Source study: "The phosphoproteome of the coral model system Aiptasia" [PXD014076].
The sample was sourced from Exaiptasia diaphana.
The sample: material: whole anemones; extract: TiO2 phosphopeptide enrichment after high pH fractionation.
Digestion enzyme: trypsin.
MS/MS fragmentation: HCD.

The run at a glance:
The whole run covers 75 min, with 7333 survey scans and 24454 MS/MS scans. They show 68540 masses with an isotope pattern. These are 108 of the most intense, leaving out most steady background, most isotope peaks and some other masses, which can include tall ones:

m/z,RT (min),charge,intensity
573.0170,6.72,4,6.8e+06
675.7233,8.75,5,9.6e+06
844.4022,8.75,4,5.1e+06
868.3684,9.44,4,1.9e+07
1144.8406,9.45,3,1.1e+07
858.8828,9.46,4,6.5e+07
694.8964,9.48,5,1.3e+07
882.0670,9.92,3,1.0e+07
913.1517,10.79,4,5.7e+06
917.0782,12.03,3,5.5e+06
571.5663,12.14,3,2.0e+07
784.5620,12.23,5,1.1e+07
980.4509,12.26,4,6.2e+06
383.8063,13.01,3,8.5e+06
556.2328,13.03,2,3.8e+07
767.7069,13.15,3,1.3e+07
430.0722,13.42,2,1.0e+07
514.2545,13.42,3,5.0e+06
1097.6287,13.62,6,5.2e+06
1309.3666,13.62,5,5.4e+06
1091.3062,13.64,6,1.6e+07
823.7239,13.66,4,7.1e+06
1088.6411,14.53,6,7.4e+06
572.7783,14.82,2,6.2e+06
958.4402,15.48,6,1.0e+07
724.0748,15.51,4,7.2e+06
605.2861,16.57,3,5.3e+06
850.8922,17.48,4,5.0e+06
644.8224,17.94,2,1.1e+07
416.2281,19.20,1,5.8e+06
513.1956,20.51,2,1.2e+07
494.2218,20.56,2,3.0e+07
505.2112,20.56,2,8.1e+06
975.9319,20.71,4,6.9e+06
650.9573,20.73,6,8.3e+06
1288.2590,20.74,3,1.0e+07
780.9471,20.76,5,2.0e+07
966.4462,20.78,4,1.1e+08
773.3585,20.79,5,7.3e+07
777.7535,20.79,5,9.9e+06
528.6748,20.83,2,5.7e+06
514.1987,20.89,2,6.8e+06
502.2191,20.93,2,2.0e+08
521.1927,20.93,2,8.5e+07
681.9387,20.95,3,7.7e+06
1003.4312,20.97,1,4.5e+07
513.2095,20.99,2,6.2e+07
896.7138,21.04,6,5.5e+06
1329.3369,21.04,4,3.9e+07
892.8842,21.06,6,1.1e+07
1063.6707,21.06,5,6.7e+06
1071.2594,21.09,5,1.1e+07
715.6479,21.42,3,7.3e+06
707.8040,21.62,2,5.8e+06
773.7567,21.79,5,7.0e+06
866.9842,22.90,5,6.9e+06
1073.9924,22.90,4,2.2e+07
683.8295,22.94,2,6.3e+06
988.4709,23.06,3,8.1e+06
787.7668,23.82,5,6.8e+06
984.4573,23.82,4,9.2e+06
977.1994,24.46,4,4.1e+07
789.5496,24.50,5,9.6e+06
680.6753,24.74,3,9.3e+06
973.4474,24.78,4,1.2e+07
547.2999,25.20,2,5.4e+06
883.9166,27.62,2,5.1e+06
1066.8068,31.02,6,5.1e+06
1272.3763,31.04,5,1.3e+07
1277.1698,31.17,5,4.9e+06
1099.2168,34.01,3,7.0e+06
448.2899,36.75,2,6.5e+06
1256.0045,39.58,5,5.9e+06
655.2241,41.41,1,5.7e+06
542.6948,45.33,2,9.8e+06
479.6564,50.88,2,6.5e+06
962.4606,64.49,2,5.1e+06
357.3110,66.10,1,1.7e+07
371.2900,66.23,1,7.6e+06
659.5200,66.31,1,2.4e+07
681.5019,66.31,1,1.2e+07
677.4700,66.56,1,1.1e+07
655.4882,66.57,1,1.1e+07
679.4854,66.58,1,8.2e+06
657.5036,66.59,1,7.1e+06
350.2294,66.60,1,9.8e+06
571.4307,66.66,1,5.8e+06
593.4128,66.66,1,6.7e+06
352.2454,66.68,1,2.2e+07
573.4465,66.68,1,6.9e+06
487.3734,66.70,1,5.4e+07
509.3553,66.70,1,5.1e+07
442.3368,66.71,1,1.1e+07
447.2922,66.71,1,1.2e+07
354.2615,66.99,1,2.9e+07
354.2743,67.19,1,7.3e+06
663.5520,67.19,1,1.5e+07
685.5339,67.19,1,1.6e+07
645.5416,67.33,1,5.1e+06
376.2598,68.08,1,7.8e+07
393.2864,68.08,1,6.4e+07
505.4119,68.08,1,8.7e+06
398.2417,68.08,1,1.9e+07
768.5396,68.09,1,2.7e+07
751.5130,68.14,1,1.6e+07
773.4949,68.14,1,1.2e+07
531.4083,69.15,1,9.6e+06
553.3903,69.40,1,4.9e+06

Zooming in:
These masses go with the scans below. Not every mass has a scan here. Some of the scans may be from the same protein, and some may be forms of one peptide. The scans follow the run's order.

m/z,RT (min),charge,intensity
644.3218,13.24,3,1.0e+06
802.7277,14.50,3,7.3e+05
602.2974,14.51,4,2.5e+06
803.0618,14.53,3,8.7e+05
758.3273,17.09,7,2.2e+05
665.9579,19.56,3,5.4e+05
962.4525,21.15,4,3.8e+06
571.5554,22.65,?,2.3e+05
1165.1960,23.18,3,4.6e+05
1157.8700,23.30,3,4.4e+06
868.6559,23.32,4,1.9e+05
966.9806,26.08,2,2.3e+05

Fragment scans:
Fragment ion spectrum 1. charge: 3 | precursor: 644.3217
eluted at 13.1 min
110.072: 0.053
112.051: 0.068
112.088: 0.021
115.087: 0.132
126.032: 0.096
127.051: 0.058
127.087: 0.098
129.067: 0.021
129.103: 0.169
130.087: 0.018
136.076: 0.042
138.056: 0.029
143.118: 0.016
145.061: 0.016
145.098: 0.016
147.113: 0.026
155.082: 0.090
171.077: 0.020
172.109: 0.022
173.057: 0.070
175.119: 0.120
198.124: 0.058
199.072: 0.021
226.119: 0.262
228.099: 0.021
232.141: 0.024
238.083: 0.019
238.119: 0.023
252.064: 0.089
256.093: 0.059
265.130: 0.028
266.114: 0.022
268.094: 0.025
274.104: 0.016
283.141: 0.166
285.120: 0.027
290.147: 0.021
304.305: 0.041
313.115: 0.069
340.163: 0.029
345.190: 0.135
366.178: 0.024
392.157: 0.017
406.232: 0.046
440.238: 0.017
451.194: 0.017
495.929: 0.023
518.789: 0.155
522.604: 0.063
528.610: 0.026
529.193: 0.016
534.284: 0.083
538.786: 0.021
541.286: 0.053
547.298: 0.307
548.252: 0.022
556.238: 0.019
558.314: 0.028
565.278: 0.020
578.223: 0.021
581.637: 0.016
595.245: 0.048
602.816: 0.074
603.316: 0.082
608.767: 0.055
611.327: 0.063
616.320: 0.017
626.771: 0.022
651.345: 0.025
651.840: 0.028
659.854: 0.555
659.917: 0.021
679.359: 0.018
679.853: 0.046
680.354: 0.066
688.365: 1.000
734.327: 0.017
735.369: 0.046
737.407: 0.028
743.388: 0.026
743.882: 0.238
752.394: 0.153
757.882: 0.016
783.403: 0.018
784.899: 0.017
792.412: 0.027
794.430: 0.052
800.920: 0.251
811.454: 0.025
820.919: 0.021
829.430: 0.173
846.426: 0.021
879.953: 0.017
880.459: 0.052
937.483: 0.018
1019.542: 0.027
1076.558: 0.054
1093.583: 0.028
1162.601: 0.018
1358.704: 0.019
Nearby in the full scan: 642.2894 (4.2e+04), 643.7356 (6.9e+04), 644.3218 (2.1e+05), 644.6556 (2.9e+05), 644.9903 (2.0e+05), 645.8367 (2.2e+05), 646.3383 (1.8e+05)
Candidate peptides:
#1 GDTGPQGPQGPQGPVGRP[Oxidation]GR (confidence 90%)
From: Fibrillar collagen NC1 domain-containing protein (A0A913YIW6)
Identified fragments: y1 175.119; y2 232.141; y3 345.190; y5 558.314; y8 811.454; y8++ 406.232; y10++ 518.789; y11 1093.583; y11++ 547.298; y12++ 611.327; y13++ 659.854; y14++ 688.365; y15++ 752.394; y16++ 800.920; y17++ 829.430; y18++ 879.953; b2 173.057; b3 274.104; b6 556.238; y5-NH3 541.286; y7-NH3 737.407; y8-NH3 794.430; y10-NH3 1019.542; y11-NH3 1076.558; y11-NH3++ 538.786; y12-NH3++ 602.816; y13-NH3++ 651.345; y14-NH3 1358.704; y14-NH3++ 679.853; y15-NH3++ 743.882; y16-NH3++ 792.412; y17-NH3++ 820.919; b3-H2O 256.093; b4-H2O 313.115; b7-H2O 595.245; a2 145.061; GP-CO internal 127.087; GP internal 155.082; P[Oxidation]G internal 171.077; PQ-CO internal 198.124; PQ internal 226.119; GPQ internal 283.141; GPQG internal 340.163; PQGPQG internal 565.278; immonium R-NH3 112.088; y12-NH3++ M+1 603.316; y13-NH3++ M+1 651.840; y14-NH3++ M+1 680.354

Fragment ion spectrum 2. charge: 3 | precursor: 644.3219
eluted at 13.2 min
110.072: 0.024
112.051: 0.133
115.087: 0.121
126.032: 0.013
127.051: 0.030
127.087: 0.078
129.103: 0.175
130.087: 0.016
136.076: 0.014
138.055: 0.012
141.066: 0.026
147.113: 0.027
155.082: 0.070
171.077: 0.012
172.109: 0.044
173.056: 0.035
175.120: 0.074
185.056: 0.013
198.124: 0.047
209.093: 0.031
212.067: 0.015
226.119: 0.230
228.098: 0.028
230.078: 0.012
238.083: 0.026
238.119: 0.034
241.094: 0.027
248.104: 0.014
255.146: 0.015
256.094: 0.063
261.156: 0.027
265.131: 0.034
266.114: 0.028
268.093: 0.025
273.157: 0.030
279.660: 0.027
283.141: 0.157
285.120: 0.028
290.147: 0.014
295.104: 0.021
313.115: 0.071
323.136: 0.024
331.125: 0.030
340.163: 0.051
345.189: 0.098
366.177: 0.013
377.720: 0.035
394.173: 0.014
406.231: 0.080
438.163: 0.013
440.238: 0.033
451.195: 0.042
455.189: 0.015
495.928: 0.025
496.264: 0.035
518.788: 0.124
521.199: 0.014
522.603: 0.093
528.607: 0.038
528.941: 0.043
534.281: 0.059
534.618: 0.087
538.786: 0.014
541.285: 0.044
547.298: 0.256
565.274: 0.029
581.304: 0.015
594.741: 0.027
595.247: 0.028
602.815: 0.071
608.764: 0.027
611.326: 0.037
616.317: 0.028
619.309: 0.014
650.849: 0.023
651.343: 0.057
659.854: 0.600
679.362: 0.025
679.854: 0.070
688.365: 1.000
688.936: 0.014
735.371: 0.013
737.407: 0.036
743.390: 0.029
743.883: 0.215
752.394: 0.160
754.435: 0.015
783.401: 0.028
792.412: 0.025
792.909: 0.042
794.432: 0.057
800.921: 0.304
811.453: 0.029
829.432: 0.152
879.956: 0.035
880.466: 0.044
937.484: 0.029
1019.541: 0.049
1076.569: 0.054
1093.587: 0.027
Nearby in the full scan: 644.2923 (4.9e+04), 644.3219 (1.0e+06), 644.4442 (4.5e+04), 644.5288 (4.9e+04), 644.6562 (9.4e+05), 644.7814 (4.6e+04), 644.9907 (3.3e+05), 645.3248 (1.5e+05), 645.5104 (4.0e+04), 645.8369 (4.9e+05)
The same precursor as scan 1 and at about the same time. Shared peaks include scan 1's y11++, y12++, y13++, y14++, y15++, y16++, y17++ and y18++.
Candidate peptides:
#1 GDTGPQGPQGPQGPVGRP[Oxidation]GR (confidence 75%)
From: Fibrillar collagen NC1 domain-containing protein (A0A913YIW6), if the peptide is right
Identified fragments: y1 175.120; y3 345.189; y5++ 279.660; y7 754.435; y7++ 377.720; y8 811.453; y8++ 406.231; y10++ 518.788; y11 1093.587; y11++ 547.298; y12++ 611.326; y13++ 659.854; y14++ 688.365; y15++ 752.394; y16++ 800.921; y17++ 829.432; y18++ 879.956; b2 173.056; b4 331.125; y5-NH3 541.285; y7-NH3 737.407; y8-NH3 794.432; y10-NH3 1019.541; y11-NH3 1076.569; y11-NH3++ 538.786; y12-NH3++ 602.815; y13-NH3++ 651.343; y14-NH3++ 679.854; y15-NH3++ 743.883; y16-NH3++ 792.412; b3-H2O 256.094; b4-H2O 313.115; b7-H2O 595.247; GP-CO internal 127.087; GP internal 155.082; P[Oxidation]G internal 171.077; PQ-CO internal 198.124; PQ internal 226.119; GPQ internal 283.141; GPQG internal 340.163; PQGPQG internal 565.274; y16-NH3++ M+1 792.909

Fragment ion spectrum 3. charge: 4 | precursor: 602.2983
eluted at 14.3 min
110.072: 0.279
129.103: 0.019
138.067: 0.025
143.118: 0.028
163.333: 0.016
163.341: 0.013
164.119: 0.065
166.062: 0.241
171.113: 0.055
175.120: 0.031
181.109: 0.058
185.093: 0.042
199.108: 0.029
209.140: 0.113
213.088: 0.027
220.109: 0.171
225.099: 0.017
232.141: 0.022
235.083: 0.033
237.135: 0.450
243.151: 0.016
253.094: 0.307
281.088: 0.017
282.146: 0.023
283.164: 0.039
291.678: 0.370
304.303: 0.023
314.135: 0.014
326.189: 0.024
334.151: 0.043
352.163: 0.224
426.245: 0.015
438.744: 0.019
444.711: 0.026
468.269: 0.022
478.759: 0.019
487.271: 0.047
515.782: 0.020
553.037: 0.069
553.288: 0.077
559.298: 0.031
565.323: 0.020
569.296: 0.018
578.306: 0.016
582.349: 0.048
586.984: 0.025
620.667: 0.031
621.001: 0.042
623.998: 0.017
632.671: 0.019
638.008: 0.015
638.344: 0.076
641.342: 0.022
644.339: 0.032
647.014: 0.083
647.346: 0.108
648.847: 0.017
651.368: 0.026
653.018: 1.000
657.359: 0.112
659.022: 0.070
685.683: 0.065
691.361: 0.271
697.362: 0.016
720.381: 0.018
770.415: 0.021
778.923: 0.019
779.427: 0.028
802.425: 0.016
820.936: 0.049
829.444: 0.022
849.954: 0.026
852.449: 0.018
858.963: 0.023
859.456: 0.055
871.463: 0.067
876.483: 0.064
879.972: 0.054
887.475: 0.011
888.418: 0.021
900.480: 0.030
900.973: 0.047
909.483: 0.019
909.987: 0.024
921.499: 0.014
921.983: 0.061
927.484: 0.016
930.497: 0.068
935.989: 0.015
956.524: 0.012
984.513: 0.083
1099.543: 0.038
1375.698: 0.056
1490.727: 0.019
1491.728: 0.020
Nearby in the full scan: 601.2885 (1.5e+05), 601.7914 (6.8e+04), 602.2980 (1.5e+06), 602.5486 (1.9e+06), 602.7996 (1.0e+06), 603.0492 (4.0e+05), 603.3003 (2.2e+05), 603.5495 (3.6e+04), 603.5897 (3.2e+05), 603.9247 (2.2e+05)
Candidate peptides:
#1 VHDPTTTSRPVSGPPQS[Phospho]PPRGR (confidence 99%)
From: Msx2-interacting protein (A0A913YPX2)
Identified fragments: y1 175.120; y2 232.141; y4++ 243.151; y5 582.349; y5++ 291.678; y19+++ 685.683; b2 237.135; b3 352.163; b16+++ 553.288; y4-NH3 468.269; y5-NH3 565.323; y5-NH3++ 283.164; y6-H3PO4 651.368; y6-H3PO4++ 326.189; y7-H3PO4 779.427; y8-H3PO4 876.483; y8-H3PO4++ 438.744; y9-H3PO4++ 487.271; y10-H3PO4++ 515.782; y11-H3PO4++ 559.298; y13-H3PO4++ 657.359; y15-H3PO4++ 778.923; y16-H3PO4++ 829.444; y17-H3PO4++ 879.972; y18-H3PO4++ 930.497; b3-H2O 334.151; a2 209.140; DPT internal 314.135; PTTTSR internal 644.339; immonium H 110.072

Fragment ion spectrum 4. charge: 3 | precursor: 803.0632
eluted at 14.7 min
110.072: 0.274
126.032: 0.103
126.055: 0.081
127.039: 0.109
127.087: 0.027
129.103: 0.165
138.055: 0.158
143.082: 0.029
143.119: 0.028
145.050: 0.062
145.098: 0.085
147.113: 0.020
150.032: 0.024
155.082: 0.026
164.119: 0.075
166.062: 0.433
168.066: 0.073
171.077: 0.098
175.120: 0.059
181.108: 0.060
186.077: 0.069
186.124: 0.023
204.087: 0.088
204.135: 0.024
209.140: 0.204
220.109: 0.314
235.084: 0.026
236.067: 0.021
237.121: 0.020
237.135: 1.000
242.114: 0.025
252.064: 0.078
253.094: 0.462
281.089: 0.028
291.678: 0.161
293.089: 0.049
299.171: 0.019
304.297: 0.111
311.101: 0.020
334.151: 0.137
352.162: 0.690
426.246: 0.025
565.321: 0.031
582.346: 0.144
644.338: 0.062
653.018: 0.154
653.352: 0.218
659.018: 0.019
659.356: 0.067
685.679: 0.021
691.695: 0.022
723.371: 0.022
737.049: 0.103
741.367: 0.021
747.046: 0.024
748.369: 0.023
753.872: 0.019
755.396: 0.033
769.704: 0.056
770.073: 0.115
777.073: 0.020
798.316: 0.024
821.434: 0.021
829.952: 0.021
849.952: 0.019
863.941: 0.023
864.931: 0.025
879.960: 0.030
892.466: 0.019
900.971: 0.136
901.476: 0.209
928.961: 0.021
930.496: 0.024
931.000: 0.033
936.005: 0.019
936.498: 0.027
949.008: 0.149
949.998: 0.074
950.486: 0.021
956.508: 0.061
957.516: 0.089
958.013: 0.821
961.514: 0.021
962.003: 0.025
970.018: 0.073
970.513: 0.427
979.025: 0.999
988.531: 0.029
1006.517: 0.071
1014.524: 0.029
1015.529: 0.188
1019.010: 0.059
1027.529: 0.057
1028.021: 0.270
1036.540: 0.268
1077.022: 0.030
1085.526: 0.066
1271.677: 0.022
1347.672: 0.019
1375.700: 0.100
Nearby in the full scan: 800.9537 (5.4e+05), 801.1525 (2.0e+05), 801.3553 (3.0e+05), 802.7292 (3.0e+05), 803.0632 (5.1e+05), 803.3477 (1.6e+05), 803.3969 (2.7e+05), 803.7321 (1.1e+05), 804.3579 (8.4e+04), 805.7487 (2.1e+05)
Candidate peptides:
#1 VHDPTTTSRPVSGPPQS[Phospho]PPRGR via the M+1 peak (confidence 75%)
#2 VHDPTTTSRPVS[Phospho]GPPQSPPRGR via the M+1 peak (confidence 5%)
These differ only in where the modification sits.
From: Msx2-interacting protein (A0A913YPX2), if the peptide is right
Identified fragments (best match): y1 175.120; y5 582.346; y5++ 291.678; y17++ 928.961; y19++ 1028.021; y19+++ 685.679; y20++ 1085.526; y21+++ 769.704; b2 237.135; b3 352.162; y5-NH3 565.321; y18-H3PO4++ 930.496; y19-H3PO4++ 979.025; y19-H2O++ 1019.010; y20-H3PO4++ 1036.540; y20-NH3++ 1077.022; b3-H2O 334.151; a2 209.140; precursor-H3PO4+++ 770.073; GP-CO internal 127.087; GP internal 155.082; SGP internal 242.114; HD internal 253.094; PTTTSR internal 644.338; immonium H 110.072; y18-H3PO4++ M+1 931.000

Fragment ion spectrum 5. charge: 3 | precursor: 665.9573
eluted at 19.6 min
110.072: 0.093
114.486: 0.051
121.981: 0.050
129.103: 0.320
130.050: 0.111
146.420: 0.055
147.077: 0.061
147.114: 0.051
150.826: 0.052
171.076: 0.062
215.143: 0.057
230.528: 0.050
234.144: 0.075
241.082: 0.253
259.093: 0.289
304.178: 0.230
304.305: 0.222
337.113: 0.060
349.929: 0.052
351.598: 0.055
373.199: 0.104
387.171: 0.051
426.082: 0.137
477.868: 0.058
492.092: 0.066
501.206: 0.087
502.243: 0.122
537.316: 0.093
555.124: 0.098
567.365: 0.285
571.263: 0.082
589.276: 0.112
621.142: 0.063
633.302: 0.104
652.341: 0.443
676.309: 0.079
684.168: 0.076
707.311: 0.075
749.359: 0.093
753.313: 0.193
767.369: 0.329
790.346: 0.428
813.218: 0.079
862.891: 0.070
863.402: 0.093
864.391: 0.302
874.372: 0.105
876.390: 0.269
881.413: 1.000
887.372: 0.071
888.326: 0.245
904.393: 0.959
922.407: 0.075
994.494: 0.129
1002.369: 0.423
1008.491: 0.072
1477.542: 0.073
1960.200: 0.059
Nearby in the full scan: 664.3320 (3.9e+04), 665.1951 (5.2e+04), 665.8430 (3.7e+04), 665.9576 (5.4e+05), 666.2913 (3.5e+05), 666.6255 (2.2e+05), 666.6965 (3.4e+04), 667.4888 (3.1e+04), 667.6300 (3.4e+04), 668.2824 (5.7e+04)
Candidate peptides:
#1 RFS[Phospho]ESSGGNINDDRFSK (confidence 80%)
#2 RFSES[Phospho]SGGNINDDRFSK (confidence 10%)
#3 RFSESS[Phospho]GGNINDDRFSK (confidence 5%)
These differ only in where the modification sits.
From: Bromodomain and PHD finger-containing protein (A0A913XNB9)
Identified fragments (best match): y1 147.114; y2 234.144; y4 537.316; y5 652.341; y6 767.369; y7 881.413; y8 994.494; b2 304.178; b8 888.326; b9 1002.369; y1-H2O 129.103; y6-H2O 749.359; y7-H2O 863.402; y7-NH3 864.391; b3-H3PO4 373.199; b4-H3PO4 502.243; b5-H3PO4 589.276; b6-H3PO4 676.309; b8-H3PO4 790.346; b9-H3PO4 904.393; b16-H3PO4++ 876.390; precursor-H3PO4+++ 633.302; NDDR internal 501.206

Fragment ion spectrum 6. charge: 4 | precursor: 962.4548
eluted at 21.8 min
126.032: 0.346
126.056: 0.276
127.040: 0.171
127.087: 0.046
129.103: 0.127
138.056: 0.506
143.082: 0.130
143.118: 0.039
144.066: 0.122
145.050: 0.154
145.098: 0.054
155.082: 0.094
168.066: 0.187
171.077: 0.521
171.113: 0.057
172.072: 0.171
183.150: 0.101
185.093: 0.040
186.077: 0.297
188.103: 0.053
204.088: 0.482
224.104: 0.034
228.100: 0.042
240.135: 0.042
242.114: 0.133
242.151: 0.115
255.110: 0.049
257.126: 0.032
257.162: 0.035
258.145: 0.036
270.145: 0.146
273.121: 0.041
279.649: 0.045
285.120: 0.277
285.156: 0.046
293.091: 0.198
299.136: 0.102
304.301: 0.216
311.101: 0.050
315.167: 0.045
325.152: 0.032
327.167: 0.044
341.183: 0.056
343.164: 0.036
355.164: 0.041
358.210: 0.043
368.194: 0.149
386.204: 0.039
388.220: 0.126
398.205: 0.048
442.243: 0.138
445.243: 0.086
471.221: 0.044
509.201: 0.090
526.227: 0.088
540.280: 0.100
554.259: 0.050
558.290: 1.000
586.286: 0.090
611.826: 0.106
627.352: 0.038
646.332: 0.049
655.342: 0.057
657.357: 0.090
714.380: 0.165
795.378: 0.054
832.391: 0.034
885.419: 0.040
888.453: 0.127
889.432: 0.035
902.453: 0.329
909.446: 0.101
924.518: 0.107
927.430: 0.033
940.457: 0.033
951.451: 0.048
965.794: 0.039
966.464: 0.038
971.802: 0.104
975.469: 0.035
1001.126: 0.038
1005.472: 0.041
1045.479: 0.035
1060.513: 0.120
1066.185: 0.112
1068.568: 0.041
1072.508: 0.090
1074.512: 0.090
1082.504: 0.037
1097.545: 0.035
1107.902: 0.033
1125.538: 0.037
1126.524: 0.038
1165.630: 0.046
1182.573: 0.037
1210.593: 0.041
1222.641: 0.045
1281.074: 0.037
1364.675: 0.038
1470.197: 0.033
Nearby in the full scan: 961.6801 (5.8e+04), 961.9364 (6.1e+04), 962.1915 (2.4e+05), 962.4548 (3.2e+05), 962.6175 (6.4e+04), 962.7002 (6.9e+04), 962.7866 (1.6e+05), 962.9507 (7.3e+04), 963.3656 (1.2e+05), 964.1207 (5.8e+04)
Candidate peptides: no reliable match

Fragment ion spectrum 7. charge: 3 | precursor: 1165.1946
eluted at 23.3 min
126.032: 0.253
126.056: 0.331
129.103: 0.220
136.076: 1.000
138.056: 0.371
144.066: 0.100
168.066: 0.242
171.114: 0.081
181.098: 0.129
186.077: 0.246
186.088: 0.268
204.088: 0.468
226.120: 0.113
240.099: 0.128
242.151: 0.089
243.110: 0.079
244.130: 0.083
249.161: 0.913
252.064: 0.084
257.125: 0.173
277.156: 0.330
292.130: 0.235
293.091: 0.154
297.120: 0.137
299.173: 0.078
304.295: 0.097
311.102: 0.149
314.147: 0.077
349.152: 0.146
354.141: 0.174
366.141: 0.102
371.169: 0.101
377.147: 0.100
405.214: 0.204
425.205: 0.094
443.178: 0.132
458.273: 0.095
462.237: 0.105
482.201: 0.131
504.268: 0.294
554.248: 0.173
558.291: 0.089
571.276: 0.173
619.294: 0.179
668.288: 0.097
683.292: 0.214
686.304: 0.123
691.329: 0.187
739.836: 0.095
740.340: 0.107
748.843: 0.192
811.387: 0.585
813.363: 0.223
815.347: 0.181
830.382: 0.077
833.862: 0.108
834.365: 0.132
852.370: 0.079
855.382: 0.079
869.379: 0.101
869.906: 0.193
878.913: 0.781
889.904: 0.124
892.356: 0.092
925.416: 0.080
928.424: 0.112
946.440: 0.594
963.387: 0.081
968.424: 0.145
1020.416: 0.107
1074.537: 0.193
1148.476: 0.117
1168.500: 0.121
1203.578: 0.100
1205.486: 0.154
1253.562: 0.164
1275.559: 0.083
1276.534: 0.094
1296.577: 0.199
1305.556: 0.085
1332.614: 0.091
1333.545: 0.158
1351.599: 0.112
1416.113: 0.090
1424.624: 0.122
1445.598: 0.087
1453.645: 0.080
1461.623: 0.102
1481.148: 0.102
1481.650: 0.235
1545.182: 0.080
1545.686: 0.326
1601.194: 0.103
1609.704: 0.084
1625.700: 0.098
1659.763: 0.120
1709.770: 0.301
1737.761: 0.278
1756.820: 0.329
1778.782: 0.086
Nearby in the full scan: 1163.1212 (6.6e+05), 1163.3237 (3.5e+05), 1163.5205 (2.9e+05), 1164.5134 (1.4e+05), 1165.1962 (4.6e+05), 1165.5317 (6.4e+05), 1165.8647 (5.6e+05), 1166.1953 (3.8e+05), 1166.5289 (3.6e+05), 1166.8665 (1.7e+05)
Candidate peptides:
#1 LYQGAGGQQGGEQQQGGAPPTEEEKPTEDKDEL with a sodium ion in place of a proton (+21.982 Da) (unlocalised) (confidence 90%)
From: Uncharacterized protein (A0A913YB00)
Identified fragments: y4 504.268; y5 619.294; y8 946.440; y9 1074.537; y10 1203.578; y11 1332.614; y14 1659.763; y14++ 830.382; y15 1756.820; y15++ 878.913; y28++ 1481.148; y30++ 1545.182; b2 277.156; b3 405.214; b4 462.237; b12 1168.500; b14 1424.624; b16 1609.704; b18 1737.761; y8-H2O 928.424; y13-NH3 1545.686; y15-H2O++ 869.906; y25-NH3++ 1351.599; a2 249.161; a18 1709.770; GAG internal 186.088; GAP internal 226.120; GGQ internal 243.110; QGA internal 257.125; GQQ internal 314.147; YQG internal 349.152; GGQQ internal 371.169; PPTE internal 425.205; PTED internal 443.178; PPTEE internal 554.248; PTEDK internal 571.276; PPTEEE internal 683.292; PTEDKD internal 686.304; immonium Y 136.076; y28++ M+1 1481.650

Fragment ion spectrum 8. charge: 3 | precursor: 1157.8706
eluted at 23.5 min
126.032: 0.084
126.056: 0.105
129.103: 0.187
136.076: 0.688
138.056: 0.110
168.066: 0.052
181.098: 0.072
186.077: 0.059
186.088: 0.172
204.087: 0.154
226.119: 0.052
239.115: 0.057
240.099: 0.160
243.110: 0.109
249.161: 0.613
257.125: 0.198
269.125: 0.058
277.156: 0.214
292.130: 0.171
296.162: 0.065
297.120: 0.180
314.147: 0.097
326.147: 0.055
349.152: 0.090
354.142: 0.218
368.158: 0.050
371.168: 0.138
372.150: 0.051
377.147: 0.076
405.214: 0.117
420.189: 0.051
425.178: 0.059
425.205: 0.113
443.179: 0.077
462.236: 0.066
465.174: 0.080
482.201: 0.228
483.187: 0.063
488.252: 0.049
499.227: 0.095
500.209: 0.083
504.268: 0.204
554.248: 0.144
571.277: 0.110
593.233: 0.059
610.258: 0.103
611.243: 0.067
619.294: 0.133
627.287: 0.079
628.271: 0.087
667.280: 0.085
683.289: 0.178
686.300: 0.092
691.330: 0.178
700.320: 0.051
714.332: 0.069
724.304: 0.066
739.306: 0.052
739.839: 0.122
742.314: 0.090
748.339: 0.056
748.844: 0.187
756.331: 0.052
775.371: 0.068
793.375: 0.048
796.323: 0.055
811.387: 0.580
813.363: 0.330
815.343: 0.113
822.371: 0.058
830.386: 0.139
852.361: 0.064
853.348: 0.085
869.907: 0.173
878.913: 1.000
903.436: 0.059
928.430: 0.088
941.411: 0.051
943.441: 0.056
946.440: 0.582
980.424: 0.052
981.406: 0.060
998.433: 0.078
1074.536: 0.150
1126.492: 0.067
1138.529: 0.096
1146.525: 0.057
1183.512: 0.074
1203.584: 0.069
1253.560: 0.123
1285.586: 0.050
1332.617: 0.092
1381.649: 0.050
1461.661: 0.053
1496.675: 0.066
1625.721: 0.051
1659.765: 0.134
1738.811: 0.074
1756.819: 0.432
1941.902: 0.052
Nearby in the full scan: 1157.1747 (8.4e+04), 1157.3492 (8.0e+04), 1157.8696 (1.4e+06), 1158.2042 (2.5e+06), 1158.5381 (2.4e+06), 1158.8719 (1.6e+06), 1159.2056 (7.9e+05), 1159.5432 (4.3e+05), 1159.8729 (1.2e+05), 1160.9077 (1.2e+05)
Relative to scan 7, the neutral mass is about 21.97 Da lighter. The peaks in common include that scan's y8, y9, y10, y11, y14, y14++, y15 and y15++. Moved by the same mass: that scan's b12 to 1146.525.
Candidate peptides:
#1 LYQGAGGQQGGEQQQGGAPPTEEEKPTEDKDEL (confidence 99%)
From: Uncharacterized protein (A0A913YB00)
Identified fragments: y4 504.268; y5 619.294; y6 748.339; y8 946.440; y9 1074.536; y10 1203.584; y11 1332.617; y12 1461.661; y14 1659.765; y14++ 830.386; y15 1756.819; y15++ 878.913; y18 1941.902; b2 277.156; b3 405.214; b4 462.236; b8 775.371; b9 903.436; b12 1146.525; y8-H2O 928.430; y15-H2O 1738.811; y15-H2O++ 869.907; y29-H2O++ 1496.675; a2 249.161; QG internal 186.088; GAP internal 226.119; GGQ internal 243.110; QQ internal 257.125; YQ internal 292.130; PPT internal 296.162; GQQ internal 314.147; YQG internal 349.152; GGQQ internal 371.168; QGGE internal 372.150; YQGA internal 420.189; PPTE internal 425.205; PTED internal 443.179; PPTEE internal 554.248; PTEDK internal 571.277; PPTEEE internal 683.289; PTEDKD internal 686.300; PTEEEK internal 714.332; immonium Y 136.076

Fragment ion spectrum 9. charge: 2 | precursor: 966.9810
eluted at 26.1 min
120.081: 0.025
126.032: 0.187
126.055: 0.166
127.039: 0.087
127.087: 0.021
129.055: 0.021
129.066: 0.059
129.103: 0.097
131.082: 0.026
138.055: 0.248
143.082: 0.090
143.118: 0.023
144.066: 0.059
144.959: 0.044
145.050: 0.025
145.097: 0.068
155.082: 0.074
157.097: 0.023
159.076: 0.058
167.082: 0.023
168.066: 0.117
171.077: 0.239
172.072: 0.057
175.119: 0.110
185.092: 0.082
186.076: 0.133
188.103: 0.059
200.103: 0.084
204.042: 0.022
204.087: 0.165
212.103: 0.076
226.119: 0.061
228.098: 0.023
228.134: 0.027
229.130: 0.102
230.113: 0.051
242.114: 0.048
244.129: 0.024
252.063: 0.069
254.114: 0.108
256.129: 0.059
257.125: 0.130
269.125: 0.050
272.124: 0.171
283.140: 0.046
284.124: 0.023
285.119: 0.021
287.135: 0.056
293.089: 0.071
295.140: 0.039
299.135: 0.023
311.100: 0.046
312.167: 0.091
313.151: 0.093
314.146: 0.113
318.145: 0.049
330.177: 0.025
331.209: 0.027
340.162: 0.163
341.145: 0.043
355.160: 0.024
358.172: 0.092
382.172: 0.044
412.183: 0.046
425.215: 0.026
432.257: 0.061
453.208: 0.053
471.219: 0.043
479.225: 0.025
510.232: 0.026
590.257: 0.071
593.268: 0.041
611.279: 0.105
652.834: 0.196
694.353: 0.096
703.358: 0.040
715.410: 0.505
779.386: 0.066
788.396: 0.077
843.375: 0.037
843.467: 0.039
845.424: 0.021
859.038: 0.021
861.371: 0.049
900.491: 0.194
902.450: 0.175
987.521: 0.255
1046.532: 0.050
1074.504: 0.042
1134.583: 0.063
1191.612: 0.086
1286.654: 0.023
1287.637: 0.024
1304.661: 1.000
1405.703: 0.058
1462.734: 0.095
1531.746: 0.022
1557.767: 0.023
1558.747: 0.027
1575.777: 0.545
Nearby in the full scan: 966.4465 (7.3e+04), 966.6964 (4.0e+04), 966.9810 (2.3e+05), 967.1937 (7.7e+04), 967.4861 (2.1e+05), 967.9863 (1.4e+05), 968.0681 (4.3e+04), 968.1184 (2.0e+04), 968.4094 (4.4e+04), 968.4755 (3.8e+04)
Candidate peptides:
#1 GAAGTP[Oxidation]GTP[Oxidation]GFSGQP[Oxidation]GLTGVR (confidence 75%)
From: Fibrillar collagen NC1 domain-containing protein (A0A913YIW6), if the peptide is right
Identified fragments: y1 175.119; y3 331.209; y4 432.257; y7 715.410; y8 843.467; y9 900.491; y10 987.521; y11 1134.583; y12 1191.612; y13 1304.661; y13++ 652.834; y14 1405.703; y14++ 703.358; y15 1462.734; y16 1575.777; y16++ 788.396; b2 129.066; b3 200.103; b4 257.125; b5 358.172; b6 471.219; y13-H2O 1286.654; y13-NH3 1287.637; y14-H2O++ 694.353; y16-H2O 1557.767; y16-NH3 1558.747; y16-H2O++ 779.386; b5-H2O 340.162; b6-H2O 453.208; b7-H2O 510.232; b8-H2O 611.279; a4 229.130; a5 330.177; GV-CO internal 129.103; GT-CO internal 131.082; AA internal 143.082; GV internal 157.097; GT internal 159.076; P[Oxidation]G internal 171.077; AGT-H2O internal 212.103; AGT internal 230.113; QP[Oxidation] internal 242.114; GTP[Oxidation]-H2O internal 254.114; GTP[Oxidation] internal 272.124; GQP[Oxidation] internal 299.135; P[Oxidation]GF internal 318.145; P[Oxidation]GFSGQ internal 590.257; immonium F 120.081

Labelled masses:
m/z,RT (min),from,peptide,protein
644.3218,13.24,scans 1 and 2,GDTGPQGPQGPQGPVGRP[Oxidation]GR,Fibrillar collagen NC1 domain-containing protein (A0A913YIW6)
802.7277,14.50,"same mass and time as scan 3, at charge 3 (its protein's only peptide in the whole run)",VHDPTTTSRPVSGPPQS[Phospho]PPRGR,Msx2-interacting protein (A0A913YPX2) (rests on one peptide)
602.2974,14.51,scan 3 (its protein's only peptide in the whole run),VHDPTTTSRPVSGPPQS[Phospho]PPRGR,Msx2-interacting protein (A0A913YPX2) (rests on one peptide)
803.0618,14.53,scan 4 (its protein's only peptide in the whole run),VHDPTTTSRPVSGPPQS[Phospho]PPRGR via the M+1 peak (uncertain),"Msx2-interacting protein (A0A913YPX2), if the peptide is right (rests on one peptide)"
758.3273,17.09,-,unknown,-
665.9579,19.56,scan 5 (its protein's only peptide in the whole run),RFS[Phospho]ESSGGNINDDRFSK (site uncertain),Bromodomain and PHD finger-containing protein (A0A913XNB9) (rests on one peptide)
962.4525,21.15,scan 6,unknown,-
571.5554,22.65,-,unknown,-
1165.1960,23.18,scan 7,LYQGAGGQQGGEQQQGGAPPTEEEKPTEDKDEL + a sodium ion in place of a proton (+21.982 Da) (site open),Uncharacterized protein (A0A913YB00)
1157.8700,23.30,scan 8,LYQGAGGQQGGEQQQGGAPPTEEEKPTEDKDEL,Uncharacterized protein (A0A913YB00)
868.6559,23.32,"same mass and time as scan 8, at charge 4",LYQGAGGQQGGEQQQGGAPPTEEEKPTEDKDEL,Uncharacterized protein (A0A913YB00)
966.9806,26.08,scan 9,GAAGTP[Oxidation]GTP[Oxidation]GFSGQP[Oxidation]GLTGVR (uncertain),"Fibrillar collagen NC1 domain-containing protein (A0A913YIW6), if the peptide is right"